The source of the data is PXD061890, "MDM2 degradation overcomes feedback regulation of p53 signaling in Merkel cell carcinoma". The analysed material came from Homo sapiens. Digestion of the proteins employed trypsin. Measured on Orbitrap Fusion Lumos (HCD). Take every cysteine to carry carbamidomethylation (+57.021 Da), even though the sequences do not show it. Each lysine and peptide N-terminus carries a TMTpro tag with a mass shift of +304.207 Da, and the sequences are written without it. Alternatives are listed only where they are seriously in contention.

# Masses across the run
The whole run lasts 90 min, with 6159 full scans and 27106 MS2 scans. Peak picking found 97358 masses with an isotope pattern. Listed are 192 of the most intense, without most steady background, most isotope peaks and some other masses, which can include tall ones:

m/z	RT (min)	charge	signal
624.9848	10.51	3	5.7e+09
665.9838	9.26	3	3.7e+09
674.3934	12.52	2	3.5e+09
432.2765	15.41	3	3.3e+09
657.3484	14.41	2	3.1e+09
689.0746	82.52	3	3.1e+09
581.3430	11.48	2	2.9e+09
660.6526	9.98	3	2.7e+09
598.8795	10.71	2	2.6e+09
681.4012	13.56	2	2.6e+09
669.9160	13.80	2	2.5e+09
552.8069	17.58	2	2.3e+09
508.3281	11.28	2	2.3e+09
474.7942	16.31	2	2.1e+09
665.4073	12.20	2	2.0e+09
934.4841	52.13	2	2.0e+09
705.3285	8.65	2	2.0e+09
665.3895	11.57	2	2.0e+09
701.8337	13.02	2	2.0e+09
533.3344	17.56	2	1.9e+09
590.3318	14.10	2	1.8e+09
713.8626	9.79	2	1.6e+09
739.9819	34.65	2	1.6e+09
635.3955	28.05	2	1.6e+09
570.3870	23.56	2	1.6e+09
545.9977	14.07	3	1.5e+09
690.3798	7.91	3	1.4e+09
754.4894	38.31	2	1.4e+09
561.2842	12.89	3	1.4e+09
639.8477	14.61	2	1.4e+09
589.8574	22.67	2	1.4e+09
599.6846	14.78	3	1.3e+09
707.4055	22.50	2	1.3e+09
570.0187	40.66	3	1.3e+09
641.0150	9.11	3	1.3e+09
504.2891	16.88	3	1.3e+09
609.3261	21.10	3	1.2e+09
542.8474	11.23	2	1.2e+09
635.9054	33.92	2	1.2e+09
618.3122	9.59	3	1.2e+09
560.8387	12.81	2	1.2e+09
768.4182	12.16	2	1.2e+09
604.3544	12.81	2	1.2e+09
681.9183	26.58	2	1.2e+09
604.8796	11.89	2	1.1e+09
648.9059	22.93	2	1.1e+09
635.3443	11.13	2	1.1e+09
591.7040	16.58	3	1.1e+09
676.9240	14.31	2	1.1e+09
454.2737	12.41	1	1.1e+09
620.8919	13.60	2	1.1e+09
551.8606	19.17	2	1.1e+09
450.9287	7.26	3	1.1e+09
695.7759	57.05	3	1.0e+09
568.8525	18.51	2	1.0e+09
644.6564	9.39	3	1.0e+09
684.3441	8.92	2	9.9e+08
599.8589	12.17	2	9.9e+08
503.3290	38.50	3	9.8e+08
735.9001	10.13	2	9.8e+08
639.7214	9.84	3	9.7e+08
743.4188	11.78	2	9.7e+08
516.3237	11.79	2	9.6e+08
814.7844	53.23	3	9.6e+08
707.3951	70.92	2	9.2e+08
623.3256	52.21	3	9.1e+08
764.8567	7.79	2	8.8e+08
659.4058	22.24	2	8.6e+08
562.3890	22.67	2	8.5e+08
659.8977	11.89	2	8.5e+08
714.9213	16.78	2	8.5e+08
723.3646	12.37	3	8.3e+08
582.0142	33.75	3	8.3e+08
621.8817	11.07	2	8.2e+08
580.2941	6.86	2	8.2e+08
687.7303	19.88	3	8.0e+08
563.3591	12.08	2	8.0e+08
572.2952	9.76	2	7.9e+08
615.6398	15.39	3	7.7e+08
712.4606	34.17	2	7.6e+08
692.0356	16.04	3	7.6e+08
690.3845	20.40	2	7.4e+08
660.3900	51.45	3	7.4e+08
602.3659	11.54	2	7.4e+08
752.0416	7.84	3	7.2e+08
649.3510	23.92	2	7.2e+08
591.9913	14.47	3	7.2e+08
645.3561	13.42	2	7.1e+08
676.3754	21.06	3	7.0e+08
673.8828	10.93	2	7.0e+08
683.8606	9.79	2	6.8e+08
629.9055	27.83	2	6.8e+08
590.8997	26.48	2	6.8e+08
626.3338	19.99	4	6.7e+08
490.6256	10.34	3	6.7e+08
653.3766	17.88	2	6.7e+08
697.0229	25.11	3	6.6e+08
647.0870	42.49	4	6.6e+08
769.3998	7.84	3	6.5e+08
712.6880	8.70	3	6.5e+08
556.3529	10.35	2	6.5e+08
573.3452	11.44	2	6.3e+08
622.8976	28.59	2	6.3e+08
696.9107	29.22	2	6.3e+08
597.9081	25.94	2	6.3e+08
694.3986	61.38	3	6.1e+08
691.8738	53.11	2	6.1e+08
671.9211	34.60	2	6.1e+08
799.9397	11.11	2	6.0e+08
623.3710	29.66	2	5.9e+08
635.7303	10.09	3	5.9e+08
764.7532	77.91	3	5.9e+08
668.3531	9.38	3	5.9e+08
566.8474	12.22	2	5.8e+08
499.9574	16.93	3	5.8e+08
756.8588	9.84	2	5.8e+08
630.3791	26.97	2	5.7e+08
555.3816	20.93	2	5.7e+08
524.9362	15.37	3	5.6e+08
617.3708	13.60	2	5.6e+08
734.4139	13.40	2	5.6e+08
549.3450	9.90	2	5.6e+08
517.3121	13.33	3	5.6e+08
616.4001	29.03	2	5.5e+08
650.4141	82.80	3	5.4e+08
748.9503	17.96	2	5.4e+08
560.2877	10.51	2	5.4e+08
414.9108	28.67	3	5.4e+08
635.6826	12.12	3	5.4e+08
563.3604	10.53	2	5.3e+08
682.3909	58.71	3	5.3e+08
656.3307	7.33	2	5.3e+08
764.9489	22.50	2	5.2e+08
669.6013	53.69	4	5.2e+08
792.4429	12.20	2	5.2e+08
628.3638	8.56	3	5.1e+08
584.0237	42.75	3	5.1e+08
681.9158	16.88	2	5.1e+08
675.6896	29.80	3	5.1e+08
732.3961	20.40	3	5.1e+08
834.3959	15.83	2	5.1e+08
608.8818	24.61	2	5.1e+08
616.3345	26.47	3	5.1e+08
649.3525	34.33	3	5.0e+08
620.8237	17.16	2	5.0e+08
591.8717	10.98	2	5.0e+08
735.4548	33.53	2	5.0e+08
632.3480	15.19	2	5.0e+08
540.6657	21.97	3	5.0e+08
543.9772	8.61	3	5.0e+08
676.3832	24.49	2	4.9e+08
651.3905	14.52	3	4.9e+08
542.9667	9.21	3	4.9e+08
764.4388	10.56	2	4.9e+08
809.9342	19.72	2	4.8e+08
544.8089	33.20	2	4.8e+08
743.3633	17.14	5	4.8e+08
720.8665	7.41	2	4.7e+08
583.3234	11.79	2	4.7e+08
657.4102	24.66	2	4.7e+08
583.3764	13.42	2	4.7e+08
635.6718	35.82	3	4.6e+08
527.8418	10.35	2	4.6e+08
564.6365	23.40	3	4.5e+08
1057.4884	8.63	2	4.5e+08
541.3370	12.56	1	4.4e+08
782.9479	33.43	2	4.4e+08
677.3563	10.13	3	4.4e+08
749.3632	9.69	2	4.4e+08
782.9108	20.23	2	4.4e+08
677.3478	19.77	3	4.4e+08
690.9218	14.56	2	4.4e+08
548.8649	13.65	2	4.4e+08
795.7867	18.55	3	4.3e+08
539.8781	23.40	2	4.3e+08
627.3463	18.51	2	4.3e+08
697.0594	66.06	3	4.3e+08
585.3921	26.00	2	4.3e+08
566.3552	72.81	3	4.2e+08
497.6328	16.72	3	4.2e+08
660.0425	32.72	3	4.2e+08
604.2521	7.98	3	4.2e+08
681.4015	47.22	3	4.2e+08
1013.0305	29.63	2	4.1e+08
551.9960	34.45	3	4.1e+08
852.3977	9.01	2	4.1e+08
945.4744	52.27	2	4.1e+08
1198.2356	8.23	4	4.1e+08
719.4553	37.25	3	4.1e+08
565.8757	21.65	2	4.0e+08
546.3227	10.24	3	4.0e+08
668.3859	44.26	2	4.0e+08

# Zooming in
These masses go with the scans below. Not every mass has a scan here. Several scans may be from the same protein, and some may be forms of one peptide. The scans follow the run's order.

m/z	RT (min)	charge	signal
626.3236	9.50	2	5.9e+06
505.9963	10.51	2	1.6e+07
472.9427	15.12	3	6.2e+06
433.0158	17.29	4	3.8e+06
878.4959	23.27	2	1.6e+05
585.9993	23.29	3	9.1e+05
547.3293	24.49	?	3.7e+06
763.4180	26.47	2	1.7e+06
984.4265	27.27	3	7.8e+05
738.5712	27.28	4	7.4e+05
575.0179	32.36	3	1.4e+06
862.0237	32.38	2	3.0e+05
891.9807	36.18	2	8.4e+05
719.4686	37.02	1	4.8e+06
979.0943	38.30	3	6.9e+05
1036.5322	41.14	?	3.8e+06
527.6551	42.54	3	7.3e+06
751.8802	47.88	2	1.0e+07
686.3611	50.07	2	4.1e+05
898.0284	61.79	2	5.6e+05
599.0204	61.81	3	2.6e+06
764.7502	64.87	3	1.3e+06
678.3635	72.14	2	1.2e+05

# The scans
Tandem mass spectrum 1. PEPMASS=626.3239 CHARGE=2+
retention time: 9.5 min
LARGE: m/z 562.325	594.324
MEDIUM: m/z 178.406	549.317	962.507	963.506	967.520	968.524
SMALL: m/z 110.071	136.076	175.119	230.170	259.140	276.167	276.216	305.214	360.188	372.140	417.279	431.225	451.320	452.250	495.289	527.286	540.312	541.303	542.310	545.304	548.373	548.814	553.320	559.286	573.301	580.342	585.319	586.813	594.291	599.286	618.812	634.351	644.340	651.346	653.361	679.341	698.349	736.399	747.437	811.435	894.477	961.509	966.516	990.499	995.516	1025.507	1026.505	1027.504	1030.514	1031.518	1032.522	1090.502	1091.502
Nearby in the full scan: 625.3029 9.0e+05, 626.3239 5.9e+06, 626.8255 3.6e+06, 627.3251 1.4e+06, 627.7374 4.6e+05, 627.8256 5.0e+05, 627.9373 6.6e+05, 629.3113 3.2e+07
Possible sequences:
* M[Oxidation]M[Oxidation]YLTTR 90%
Fragment matches: 136.076 is imm. Y; 175.119 is y1+; 259.140 is y2-NH3+; 276.167 is y2+; 305.214 is whole tag; 360.188 is y3-NH3+; 452.250 is b1+; 594.324 is precursor-CH4SO++; 599.286 is b2+; 653.361 is y5+; 698.349 is b3-CH4SO+; 736.399 is y6-CH4SO+; 811.435 is b4-CH4SO+

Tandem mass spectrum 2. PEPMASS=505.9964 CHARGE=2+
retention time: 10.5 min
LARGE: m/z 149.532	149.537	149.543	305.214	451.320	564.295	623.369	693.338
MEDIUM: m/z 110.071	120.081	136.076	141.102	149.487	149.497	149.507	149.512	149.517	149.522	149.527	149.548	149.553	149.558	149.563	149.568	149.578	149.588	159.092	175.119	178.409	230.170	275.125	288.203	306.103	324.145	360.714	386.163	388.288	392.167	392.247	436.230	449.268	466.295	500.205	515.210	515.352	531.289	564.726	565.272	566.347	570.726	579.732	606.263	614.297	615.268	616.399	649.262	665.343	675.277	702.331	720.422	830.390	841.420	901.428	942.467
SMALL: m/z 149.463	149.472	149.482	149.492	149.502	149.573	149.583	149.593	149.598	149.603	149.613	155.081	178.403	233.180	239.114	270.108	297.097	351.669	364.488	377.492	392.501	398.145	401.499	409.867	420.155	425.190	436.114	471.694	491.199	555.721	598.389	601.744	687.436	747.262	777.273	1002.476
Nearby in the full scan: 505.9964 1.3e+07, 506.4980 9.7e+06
Possible sequences: no confident match

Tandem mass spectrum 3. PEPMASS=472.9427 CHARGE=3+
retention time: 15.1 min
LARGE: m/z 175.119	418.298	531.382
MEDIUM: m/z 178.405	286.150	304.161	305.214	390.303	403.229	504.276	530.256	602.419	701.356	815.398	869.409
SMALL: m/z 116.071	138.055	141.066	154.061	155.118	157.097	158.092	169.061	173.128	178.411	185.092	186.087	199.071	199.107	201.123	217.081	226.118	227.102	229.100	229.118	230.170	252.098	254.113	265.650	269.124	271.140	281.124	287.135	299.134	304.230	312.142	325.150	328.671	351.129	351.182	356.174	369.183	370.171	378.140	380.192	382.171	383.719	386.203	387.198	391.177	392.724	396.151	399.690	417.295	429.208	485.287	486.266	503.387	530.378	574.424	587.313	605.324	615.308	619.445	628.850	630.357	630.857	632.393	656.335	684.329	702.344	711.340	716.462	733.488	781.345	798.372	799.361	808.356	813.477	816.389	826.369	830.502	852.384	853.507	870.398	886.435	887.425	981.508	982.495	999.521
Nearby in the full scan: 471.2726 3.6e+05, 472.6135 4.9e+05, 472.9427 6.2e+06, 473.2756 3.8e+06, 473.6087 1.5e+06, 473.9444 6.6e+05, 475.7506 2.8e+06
Possible sequences:
* LIANNT[Dehydrated]TVER 85%
* LIANNTT[Dehydrated]VER 5%
The fragments leave the site open.
Fragment matches under the best match: 157.097 is int T[Dehydrated]T-CO; 158.092 is y1-NH3+; 173.128 is int TV-CO; 175.119 is y1+; 185.092 is int T[Dehydrated]T; 186.087 is int AN; 201.123 is int TV; 229.118 is int VE; 281.124 is int NT[Dehydrated]T-H2O; 286.150 is y2-H2O+; 287.135 is y2-NH3+; 299.134 is int NT[Dehydrated]T; 304.161 is y2+; 305.214 is whole tag; 351.182 is y6++; 386.203 is y3-NH3+; 390.303 is a1+; 399.690 is y7-NH3++; 403.229 is y3+; 418.298 is b1+; 486.266 is y4-H2O+; 503.387 is a2+; 504.276 is y4+; 531.382 is b2+; 574.424 is a3+; 587.313 is y5+; 602.419 is b3+; 684.329 is y6-NH3+; 701.356 is y6+; 716.462 is b4+; 798.372 is y7-NH3+; 813.477 is b5-NH3+; 815.398 is y7+; 830.502 is b5+; 869.409 is y8-NH3+; 886.435 is y8+; 981.508 is y9-H2O+; 982.495 is y9-NH3+; 999.521 is y9+

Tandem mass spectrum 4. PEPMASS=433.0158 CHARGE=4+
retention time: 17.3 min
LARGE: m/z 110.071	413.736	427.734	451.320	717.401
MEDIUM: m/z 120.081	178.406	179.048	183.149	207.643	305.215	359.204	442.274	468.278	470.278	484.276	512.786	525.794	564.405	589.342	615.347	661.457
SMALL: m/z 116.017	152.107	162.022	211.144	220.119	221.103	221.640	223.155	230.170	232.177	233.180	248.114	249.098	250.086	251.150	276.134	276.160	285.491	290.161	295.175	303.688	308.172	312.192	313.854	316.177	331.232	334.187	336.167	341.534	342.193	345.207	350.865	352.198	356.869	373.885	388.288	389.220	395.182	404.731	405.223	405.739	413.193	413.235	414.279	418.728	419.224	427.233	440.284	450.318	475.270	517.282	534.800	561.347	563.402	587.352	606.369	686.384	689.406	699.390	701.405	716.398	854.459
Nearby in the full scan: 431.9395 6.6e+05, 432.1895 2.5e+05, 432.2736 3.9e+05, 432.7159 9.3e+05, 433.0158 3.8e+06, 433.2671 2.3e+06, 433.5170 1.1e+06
Possible sequences:
* HFQHLTPIK 99%
Fragment matches: 110.071 is imm. H; 120.081 is imm. F; 183.149 is int PI-CO; 211.144 is int PI; 221.640 is b1++; 223.155 is int HL-CO; 251.150 is int HL; 276.134 is int FQ; 285.491 is b4+++; 295.175 is b2++; 305.215 is whole tag; 312.192 is int LTP; 331.232 is y3++; 334.187 is int HLT-H2O; 352.198 is int HLT; 356.869 is b6+++; 359.204 is b3++; 389.220 is b7+++; 413.193 is int FQH; 414.279 is a1+; 418.728 is b4-H2O++; 419.224 is b4-NH3++; 427.734 is b4++; 442.274 is b1+; 451.320 is y1+; 475.270 is b5-H2O++; 484.276 is b5++; 525.794 is b6-H2O++; 534.800 is b6++; 561.347 is a2+; 564.405 is y2+; 589.342 is b2+; 661.457 is y3+; 689.406 is a3+; 699.390 is b3-H2O+; 717.401 is b3+; 854.459 is b4+

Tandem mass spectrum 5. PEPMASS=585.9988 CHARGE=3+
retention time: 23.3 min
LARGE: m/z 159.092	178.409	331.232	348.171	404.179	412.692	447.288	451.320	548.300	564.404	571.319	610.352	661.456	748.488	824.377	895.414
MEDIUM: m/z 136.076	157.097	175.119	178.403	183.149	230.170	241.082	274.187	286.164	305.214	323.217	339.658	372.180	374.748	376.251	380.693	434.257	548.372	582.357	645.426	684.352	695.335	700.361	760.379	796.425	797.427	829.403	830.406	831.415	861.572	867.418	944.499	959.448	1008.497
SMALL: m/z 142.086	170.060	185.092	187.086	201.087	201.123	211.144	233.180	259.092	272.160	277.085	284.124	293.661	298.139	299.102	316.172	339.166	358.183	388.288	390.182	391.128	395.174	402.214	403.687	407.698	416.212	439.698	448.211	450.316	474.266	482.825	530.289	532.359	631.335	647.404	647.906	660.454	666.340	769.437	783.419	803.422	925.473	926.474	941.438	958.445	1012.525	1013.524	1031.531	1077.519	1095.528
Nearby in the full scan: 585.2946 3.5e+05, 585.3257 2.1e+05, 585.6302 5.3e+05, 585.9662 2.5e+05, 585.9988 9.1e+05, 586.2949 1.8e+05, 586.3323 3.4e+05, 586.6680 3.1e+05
Possible sequences:
* ENM[Oxidation]EAISPLK 99%
Fragment matches: 272.160 is int AIS; 305.214 is whole tag; 331.232 is y3++; 374.748 is y4++; 391.128 is int NM[Oxidation]E; 434.257 is b1+; 451.320 is y1+; 530.289 is b2-H2O+; 548.300 is b2+; 564.404 is y2+; 631.335 is b3-CH4SO+; 661.456 is y3+; 695.335 is b3+; 748.488 is y4+; 760.379 is b4-CH4SO+; 824.377 is b4+; 831.415 is b5-CH4SO+; 861.572 is y5+; 867.418 is a5+; 895.414 is b5+; 944.499 is b6-CH4SO+; 1008.497 is b6+; 1031.531 is b7-CH4SO+; 1077.519 is b7-H2O+; 1095.528 is b7+
Probably co-isolated: AAYWEEEPAEVR (3+, m/z 585.30): 175.119 is y1+; 274.187 is y2+; 447.288 is b2+; 474.266 is y4+; 571.319 is y5+; 610.352 is b3+; 700.361 is y6+; 829.403 is y7+; 925.473 is b5+; 958.445 is y8+

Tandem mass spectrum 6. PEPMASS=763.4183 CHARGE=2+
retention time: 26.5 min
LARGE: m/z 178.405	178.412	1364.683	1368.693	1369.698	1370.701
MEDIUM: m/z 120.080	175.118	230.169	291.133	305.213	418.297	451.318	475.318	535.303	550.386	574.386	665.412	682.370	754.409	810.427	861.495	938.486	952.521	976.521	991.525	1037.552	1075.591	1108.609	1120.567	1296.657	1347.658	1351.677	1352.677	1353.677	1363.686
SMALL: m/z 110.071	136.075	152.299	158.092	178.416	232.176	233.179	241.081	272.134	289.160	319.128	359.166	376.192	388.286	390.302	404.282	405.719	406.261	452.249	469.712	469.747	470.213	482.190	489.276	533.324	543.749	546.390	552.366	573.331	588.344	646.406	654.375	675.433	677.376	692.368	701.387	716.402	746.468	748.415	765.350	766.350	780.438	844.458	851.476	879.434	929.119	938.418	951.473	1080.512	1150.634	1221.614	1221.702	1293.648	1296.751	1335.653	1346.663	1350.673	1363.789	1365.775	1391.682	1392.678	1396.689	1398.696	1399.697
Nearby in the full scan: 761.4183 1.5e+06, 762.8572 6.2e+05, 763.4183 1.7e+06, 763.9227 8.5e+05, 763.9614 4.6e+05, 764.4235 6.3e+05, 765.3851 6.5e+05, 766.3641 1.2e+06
Possible sequences:
* TEFQQVLSNR 99%
Fragment matches: 120.080 is imm. F; 158.092 is y1-NH3+; 175.118 is y1+; 272.134 is y2-NH3+; 289.160 is y2+; 305.213 is whole tag; 359.166 is y3-NH3+; 376.192 is y3+; 406.261 is b1+; 489.276 is y4+; 535.303 is b2+; 588.344 is y5+; 654.375 is a3+; 682.370 is b3+; 716.402 is y6+; 754.409 is precursor-H2O++; 810.427 is b4+; 844.458 is y7+; 938.486 is b5+; 991.525 is y8+; 1037.552 is b6+; 1120.567 is y9+; 1150.634 is b7+

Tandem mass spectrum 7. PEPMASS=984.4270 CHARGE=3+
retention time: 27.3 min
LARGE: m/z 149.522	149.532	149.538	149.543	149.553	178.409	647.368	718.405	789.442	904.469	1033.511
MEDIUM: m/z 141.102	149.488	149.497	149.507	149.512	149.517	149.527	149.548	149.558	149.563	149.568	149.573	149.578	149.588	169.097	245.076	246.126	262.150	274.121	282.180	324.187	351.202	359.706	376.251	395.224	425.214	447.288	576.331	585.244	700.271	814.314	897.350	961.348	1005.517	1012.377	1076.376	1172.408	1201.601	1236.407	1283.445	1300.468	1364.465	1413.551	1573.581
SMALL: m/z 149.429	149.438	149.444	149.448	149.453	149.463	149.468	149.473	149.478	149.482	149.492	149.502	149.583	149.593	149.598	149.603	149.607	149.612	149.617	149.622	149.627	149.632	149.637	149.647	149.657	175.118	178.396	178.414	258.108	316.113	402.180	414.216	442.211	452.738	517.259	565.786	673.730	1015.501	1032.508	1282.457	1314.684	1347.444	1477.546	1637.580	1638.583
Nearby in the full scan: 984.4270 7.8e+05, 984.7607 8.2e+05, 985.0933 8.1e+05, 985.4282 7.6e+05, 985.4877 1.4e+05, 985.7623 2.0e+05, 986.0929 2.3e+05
Possible sequences:
* AAEAAADEPALCLQCDM[Oxidation]NDCYSR 99%
Fragment matches: 175.118 is y1+; 258.108 is int AAD; 262.150 is y2+; 282.180 is int PAL; 316.113 is int ADE; 376.251 is b1+; 402.180 is int CLQ; 425.214 is y3+; 442.211 is int PALC; 447.288 is b2+; 576.331 is b3+; 585.244 is y4+; 647.368 is b4+; 673.730 is y10-H2O++; 700.271 is y5+; 718.405 is b5+; 789.442 is b6+; 814.314 is y6+; 897.350 is y7-CH4SO+; 904.469 is b7+; 961.348 is y7+; 1005.517 is a8+; 1012.377 is y8-CH4SO+; 1015.501 is b8-H2O+; 1033.511 is b8+; 1076.376 is y8+; 1172.408 is y9-CH4SO+; 1201.601 is b10+; 1236.407 is y9+; 1300.468 is y10-CH4SO+; 1314.684 is b11+; 1347.444 is y10-NH3+; 1364.465 is y10+; 1413.551 is y11-CH4SO+; 1477.546 is y11+; 1573.581 is y12-CH4SO+; 1637.580 is y12+; 1638.583 is y12+ 13C

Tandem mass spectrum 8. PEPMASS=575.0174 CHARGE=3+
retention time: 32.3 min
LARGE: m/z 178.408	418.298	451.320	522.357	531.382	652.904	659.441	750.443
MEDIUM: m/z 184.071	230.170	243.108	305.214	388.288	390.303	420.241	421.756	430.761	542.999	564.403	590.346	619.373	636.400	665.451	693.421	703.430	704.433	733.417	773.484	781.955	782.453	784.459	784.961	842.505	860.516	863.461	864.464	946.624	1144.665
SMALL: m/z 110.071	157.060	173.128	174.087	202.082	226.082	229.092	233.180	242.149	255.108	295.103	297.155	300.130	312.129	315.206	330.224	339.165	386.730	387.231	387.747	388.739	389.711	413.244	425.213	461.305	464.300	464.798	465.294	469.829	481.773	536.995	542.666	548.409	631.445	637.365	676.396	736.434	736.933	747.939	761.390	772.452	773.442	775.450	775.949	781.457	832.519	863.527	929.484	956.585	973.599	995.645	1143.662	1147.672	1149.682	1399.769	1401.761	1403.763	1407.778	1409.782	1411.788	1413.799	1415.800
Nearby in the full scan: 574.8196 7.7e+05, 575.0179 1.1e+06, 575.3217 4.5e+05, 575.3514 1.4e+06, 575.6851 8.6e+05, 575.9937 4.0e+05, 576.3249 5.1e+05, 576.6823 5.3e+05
Possible sequences:
* ILQNSLGGNAK 99%
Fragment matches: 174.087 is int NS-CO; 184.071 is int NS-H2O; 202.082 is int NS; 229.092 is int GGN; 242.149 is int LQ; 243.108 is int QN; 300.130 is int GGNA; 305.214 is whole tag; 390.303 is a1+; 418.298 is b1+; 451.320 is y1+; 522.357 is y2+; 531.382 is b2+; 619.373 is y3-NH3+; 631.445 is a3+; 636.400 is y3+; 659.441 is b3+; 676.396 is y4-NH3+; 693.421 is y4+; 733.417 is y5-NH3+; 750.443 is y5+; 773.484 is b4+; 832.519 is a5+; 842.505 is b5-H2O+; 860.516 is b5+; 863.527 is y6+; 973.599 is b6+

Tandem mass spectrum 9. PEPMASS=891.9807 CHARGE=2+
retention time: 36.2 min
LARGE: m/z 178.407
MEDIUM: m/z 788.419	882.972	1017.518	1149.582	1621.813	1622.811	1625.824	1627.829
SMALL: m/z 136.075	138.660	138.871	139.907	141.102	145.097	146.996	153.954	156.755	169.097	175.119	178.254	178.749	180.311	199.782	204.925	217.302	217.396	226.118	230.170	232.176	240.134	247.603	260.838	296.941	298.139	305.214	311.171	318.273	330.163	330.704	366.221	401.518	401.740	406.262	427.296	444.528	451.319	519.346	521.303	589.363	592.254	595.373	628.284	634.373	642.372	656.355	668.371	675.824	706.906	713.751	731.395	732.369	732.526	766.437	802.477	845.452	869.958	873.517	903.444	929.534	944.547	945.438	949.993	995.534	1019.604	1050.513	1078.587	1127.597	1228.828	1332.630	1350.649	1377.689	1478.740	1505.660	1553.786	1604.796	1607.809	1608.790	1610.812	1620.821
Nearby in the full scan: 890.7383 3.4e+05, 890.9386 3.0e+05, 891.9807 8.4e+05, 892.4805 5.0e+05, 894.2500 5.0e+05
Possible sequences:
* TIDVFDGNSGK + a sodium ion in place of a proton (+21.982 Da) (site open) 90%
Fragment matches: 305.214 is whole tag; 406.262 is b1+; 451.319 is y1+; 519.346 is b2+; 595.373 is y3+; 634.373 is b3+; 766.437 is y5+; 882.972 is precursor-H2O++; 903.444 is y6+; 1017.518 is b6+; 1050.513 is y7+; 1149.582 is y8+; 1332.630 is b10+; 1377.689 is y10+

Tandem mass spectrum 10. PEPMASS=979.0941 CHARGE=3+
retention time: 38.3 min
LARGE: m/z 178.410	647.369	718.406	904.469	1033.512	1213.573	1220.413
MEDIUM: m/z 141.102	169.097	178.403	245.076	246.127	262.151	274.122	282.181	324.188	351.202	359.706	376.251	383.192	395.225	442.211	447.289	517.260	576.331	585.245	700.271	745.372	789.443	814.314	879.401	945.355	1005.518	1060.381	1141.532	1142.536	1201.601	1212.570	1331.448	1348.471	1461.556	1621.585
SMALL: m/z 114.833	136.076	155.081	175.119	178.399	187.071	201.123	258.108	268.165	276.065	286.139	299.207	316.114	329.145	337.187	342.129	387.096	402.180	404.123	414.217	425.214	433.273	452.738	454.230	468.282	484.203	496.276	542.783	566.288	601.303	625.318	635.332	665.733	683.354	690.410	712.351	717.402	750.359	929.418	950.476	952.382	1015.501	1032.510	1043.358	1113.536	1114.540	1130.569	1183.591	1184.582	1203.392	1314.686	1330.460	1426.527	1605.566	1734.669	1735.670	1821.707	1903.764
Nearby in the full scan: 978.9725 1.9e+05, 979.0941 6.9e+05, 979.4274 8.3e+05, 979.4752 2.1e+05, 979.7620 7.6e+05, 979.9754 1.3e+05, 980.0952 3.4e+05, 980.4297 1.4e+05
Against scan 7, the neutral mass is about 16.00 Da lighter. Recurring here: scan 7's b10+, b11+, y1+, y2+, y3+, y4+, y5+ and y6+. Shifted by that mass: scan 7's y7+ to 945.355, y8+ to 1060.381, y9+ to 1220.413, y10+ to 1348.471, y11+ to 1461.556.
Possible sequences:
* AAEAAADEPALCLQCDMNDCYSR 99%
Fragment matches: 136.076 is imm. Y; 141.102 is int PA-CO; 169.097 is int PA; 175.119 is y1+; 187.071 is int AD; 245.076 is int DE; 246.127 is int LC-CO; 258.108 is int AAD; 262.151 is y2+; 274.122 is int LC; 276.065 is int CD; 282.181 is int PAL; 316.114 is int ADE; 329.145 is int AAAD; 342.129 is y5-NH3++; 376.251 is b1+; 402.180 is int CLQ; 404.123 is int QCD; 425.214 is y3+; 442.211 is int PALC; 447.289 is b2+; 576.331 is b3+; 585.245 is y4+; 647.369 is b4+; 665.733 is y10-H2O++; 683.354 is int PALCLQ; 690.410 is a5+; 700.271 is y5+; 718.406 is b5+; 789.443 is b6+; 814.314 is y6+; 904.469 is b7+; 945.355 is y7+; 1005.518 is a8+; 1015.501 is b8-H2O+; 1033.512 is b8+; 1043.358 is y8-NH3+; 1060.381 is y8+; 1130.569 is b9+; 1183.591 is b10-H2O+; 1201.601 is b10+; 1203.392 is y9-NH3+; 1220.413 is y9+; 1314.686 is b11+; 1330.460 is y10-H2O+; 1331.448 is y10-NH3+; 1348.471 is y10+; 1461.556 is y11+; 1621.585 is y12+; 1734.669 is y13+; 1735.670 is y13+ 13C

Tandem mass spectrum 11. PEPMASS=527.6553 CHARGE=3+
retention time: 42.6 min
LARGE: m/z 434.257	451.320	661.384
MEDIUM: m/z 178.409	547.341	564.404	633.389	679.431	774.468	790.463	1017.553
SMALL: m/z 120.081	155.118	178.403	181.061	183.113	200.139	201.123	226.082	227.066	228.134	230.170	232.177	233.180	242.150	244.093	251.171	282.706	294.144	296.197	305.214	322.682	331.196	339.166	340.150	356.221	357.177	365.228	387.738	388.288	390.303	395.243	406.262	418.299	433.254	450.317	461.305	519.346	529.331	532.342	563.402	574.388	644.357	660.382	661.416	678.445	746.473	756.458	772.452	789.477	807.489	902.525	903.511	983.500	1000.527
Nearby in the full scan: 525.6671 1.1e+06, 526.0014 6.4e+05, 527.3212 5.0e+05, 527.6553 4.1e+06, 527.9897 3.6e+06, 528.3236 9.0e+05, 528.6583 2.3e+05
Possible sequences:
* EINLQDIK 90%
Fragment matches: 200.139 is int IN-CO; 228.134 is int IN; 242.150 is int LQ; 244.093 is int QD; 282.706 is y2++; 305.214 is whole tag; 357.177 is int LQD; 395.243 is y4-H2O++; 406.262 is a1+; 434.257 is b1+; 451.320 is y1+; 519.346 is a2+; 529.331 is b2-H2O+; 547.341 is b2+; 564.404 is y2+; 633.389 is a3+; 644.357 is b3-NH3+; 661.384 is b3+; 661.416 is y3-H2O+; 679.431 is y3+; 746.473 is a4+; 756.458 is b4-H2O+; 774.468 is b4+; 789.477 is y4-H2O+; 790.463 is y4-NH3+; 807.489 is y4+; 902.525 is b5+; 1000.527 is b6-NH3+; 1017.553 is b6+

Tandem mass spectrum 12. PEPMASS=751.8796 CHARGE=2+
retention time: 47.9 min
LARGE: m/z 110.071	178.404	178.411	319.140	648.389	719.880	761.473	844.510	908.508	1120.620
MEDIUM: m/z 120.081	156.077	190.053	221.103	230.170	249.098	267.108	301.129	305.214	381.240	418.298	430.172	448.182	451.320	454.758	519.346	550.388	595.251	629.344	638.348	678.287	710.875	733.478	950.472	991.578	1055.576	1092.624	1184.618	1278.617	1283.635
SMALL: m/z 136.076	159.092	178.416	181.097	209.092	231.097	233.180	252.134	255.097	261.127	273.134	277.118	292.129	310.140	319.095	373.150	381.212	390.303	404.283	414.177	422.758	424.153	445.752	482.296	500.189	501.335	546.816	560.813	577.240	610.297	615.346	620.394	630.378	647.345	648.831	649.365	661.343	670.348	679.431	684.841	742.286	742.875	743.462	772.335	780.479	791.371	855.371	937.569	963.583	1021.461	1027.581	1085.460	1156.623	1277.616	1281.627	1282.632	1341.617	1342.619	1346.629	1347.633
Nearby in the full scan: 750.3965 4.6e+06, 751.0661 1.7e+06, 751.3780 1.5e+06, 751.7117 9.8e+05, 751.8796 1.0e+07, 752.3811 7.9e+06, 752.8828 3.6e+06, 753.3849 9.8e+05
Possible sequences:
* LTELM[Oxidation]FEHY 99%
Fragment matches: 110.071 is imm. H; 120.081 is imm. F; 136.076 is imm. Y; 231.097 is int TE; 249.098 is int EH-H2O; 261.127 is int LM[Oxidation]; 267.108 is int EH; 277.118 is int FE; 301.129 is y2-H2O+; 305.214 is whole tag; 319.140 is y2+; 390.303 is a1+; 414.177 is int FEH; 418.298 is b1+; 424.153 is int M[Oxidation]FE; 430.172 is y3-H2O+; 448.182 is y3+; 501.335 is b2-H2O+; 519.346 is b2+; 577.240 is y4-H2O+; 595.251 is y4+; 620.394 is a3+; 630.378 is b3-H2O+; 648.389 is b3+; 661.343 is b8++; 678.287 is y5-CH4SO+; 719.880 is precursor-CH4SO++; 733.478 is a4+; 742.286 is y5+; 742.875 is precursor-H2O++; 743.462 is b4-H2O+; 761.473 is b4+; 791.371 is y6-CH4SO+; 844.510 is b5-CH4SO+; 855.371 is y6+; 908.508 is b5+; 991.578 is b6-CH4SO+; 1021.461 is y8-CH4SO+; 1027.581 is a6+; 1055.576 is b6+; 1085.460 is y8+; 1120.620 is b7-CH4SO+; 1156.623 is a7+; 1184.618 is b7+

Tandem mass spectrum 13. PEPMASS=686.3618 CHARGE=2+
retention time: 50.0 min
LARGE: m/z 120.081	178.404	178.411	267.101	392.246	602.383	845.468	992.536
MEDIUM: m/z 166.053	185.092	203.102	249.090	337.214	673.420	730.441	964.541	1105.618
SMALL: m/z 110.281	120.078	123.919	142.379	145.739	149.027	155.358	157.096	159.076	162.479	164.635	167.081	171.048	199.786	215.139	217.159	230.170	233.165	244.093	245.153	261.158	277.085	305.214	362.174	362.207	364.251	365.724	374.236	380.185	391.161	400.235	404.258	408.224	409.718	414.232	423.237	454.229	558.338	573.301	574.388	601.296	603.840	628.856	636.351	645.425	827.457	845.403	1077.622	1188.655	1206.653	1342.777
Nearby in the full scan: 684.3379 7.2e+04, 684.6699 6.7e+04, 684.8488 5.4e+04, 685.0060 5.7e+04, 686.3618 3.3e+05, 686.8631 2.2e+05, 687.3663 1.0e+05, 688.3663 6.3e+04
Possible sequences:
* SPLAGDFITM[Oxidation] 99%
Fragment matches: 120.081 is imm. F; 166.053 is y1+; 203.102 is y2-CH4SO+; 215.139 is int IT; 233.165 is int FI-CO; 244.093 is int AGD; 249.090 is y2-H2O+; 261.158 is int FI; 267.101 is y2+; 305.214 is whole tag; 362.174 is y3-H2O+; 362.207 is int FIT; 364.251 is a1+; 380.185 is y3+; 391.161 is int AGDF; 392.246 is b1+; 454.229 is int PLAGD; 574.388 is a3+; 601.296 is int PLAGDF; 602.383 is b3+; 645.425 is a4+; 673.420 is b4+; 730.441 is b5+; 827.457 is b6-H2O+; 845.468 is b6+; 964.541 is a7+; 992.536 is b7+; 1077.622 is a8+; 1105.618 is b8+; 1188.655 is b9-H2O+

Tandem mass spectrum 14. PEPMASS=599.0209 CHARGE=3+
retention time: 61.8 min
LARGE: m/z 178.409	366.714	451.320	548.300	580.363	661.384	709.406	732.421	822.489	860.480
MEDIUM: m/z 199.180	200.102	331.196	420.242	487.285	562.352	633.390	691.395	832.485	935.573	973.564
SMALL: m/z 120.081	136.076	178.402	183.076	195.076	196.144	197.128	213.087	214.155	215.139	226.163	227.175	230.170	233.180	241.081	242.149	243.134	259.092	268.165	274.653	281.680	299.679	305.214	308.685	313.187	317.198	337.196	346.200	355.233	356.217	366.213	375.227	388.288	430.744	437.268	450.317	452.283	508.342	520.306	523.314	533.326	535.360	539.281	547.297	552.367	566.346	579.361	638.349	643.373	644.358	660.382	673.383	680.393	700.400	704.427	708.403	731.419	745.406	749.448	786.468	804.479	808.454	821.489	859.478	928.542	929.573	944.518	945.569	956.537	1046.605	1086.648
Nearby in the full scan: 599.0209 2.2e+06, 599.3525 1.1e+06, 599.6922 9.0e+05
Possible sequences:
* DQLAQLLEEK 99%
Fragment matches: 199.180 is int LL-CO; 200.102 is int AQ; 214.155 is int QL-CO; 215.139 is int LE-CO; 226.163 is y1++; 227.175 is int LL; 241.081 is int EE-H2O; 242.149 is int QL; 243.134 is int LE; 259.092 is int EE; 281.680 is y2-H2O++; 305.214 is whole tag; 313.187 is int QLA; 346.200 is y3-H2O++; 355.233 is int QLL; 356.217 is int LLE; 420.242 is b1+; 451.320 is y1+; 520.306 is a2+; 523.314 is y6-H2O++; 548.300 is b2+; 562.352 is y2-H2O+; 580.363 is y2+; 633.390 is a3+; 643.373 is b3-H2O+; 644.358 is b3-NH3+; 661.384 is b3+; 691.395 is y3-H2O+; 704.427 is a4+; 709.406 is y3+; 732.421 is b4+; 804.479 is y4-H2O+; 822.489 is y4+; 832.485 is a5+; 860.480 is b5+; 935.573 is y5+; 945.569 is a6+; 956.537 is b6-NH3+; 973.564 is b6+; 1046.605 is y6-NH3+; 1086.648 is b7+

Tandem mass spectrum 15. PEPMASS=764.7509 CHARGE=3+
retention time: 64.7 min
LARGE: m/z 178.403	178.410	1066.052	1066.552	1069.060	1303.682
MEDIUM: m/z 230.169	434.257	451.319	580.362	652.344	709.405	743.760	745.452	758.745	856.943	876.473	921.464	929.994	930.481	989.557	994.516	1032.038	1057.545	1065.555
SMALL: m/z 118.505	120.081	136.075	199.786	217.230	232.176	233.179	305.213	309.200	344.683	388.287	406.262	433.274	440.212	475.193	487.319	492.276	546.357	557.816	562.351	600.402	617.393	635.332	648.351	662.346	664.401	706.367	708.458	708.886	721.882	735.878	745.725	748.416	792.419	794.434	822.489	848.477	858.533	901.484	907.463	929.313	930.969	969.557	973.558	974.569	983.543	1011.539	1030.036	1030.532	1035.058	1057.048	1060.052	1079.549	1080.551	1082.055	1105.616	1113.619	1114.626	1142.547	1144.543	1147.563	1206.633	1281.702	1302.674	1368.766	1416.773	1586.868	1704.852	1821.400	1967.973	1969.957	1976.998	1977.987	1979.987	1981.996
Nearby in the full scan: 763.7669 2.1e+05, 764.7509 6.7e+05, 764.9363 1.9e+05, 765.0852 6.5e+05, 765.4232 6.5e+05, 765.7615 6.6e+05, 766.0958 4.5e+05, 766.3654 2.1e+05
Possible sequences: unidentified

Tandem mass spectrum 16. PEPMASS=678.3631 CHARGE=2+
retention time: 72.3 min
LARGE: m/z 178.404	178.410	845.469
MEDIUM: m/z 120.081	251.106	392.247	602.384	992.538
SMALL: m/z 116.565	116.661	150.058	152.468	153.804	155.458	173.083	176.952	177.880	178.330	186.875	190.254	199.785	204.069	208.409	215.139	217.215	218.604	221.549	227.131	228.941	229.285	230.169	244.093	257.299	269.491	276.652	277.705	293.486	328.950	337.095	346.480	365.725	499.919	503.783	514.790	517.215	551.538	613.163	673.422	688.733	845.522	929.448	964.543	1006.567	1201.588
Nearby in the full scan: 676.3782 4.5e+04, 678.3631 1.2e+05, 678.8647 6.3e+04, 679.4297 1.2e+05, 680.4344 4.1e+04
Compared with scan 13, this peptide measures about 16.00 Da lighter. Recurring here: scan 13's b1+, b3+, b4+, b6+ and b7+. Shifted by that mass: scan 13's y1+ to 150.058, y2+ to 251.106.
Possible sequences:
* SPLAGDFITM 99%
Fragment matches: 120.081 is imm. F; 150.058 is y1+; 244.093 is int AGD; 251.106 is y2+; 392.247 is b1+; 602.384 is b3+; 673.422 is b4+; 845.469 is b6+; 964.543 is a7+; 992.538 is b7+

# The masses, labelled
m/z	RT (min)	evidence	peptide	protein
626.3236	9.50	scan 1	M[Oxidation]M[Oxidation]YLTTR	PALS2
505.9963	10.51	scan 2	unlabelled	-
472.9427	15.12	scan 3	LIANNT[Dehydrated]TVER (site uncertain)	ACTL6A
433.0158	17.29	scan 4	HFQHLTPIK	DDB2
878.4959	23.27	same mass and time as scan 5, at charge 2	ENM[Oxidation]EAISPLK	ACTL6A
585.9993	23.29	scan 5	ENM[Oxidation]EAISPLK	ACTL6A
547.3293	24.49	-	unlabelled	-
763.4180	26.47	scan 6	TEFQQVLSNR	CENPE
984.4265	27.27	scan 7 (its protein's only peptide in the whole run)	AAEAAADEPALCLQCDM[Oxidation]NDCYSR	ID4 (rests on one peptide)
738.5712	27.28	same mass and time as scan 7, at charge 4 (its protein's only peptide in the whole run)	AAEAAADEPALCLQCDM[Oxidation]NDCYSR	ID4 (rests on one peptide)
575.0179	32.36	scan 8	ILQNSLGGNAK	CENPE
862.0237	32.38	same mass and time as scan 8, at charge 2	ILQNSLGGNAK	CENPE
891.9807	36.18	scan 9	TIDVFDGNSGK plus a sodium ion in place of a proton (+21.982 Da), site not determined	DDB2
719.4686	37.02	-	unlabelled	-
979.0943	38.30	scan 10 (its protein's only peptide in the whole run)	AAEAAADEPALCLQCDMNDCYSR	ID4 (rests on one peptide)
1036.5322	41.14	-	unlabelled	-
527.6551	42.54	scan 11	EINLQDIK	-
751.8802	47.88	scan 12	LTELM[Oxidation]FEHY	ACTL6A
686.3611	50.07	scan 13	SPLAGDFITM[Oxidation]	ACTL6A
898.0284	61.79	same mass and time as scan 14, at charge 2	DQLAQLLEEK	CENPE
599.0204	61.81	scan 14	DQLAQLLEEK	CENPE
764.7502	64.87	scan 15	unlabelled	-
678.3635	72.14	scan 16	SPLAGDFITM	ACTL6A

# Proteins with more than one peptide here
- Scans 3, 5, 12, 13 and 16: 4 peptides of Actin-like protein 6A (ACTL6A, O96019). These scans cover residues 80-89, 136-144, 195-204 and 380-389 of its 429 residues.
- Scans 4 and 9: 2 peptides of DNA damage-binding protein 2 (DDB2, Q92466). These scans cover residues 333-341 and 371-381 of its 427 residues.
- Scans 6, 8 and 14: 3 peptides of Centromere-associated protein E (CENPE, Q02224). These scans cover residues 291-301, 374-383 and 2256-2265 of its 2701 residues.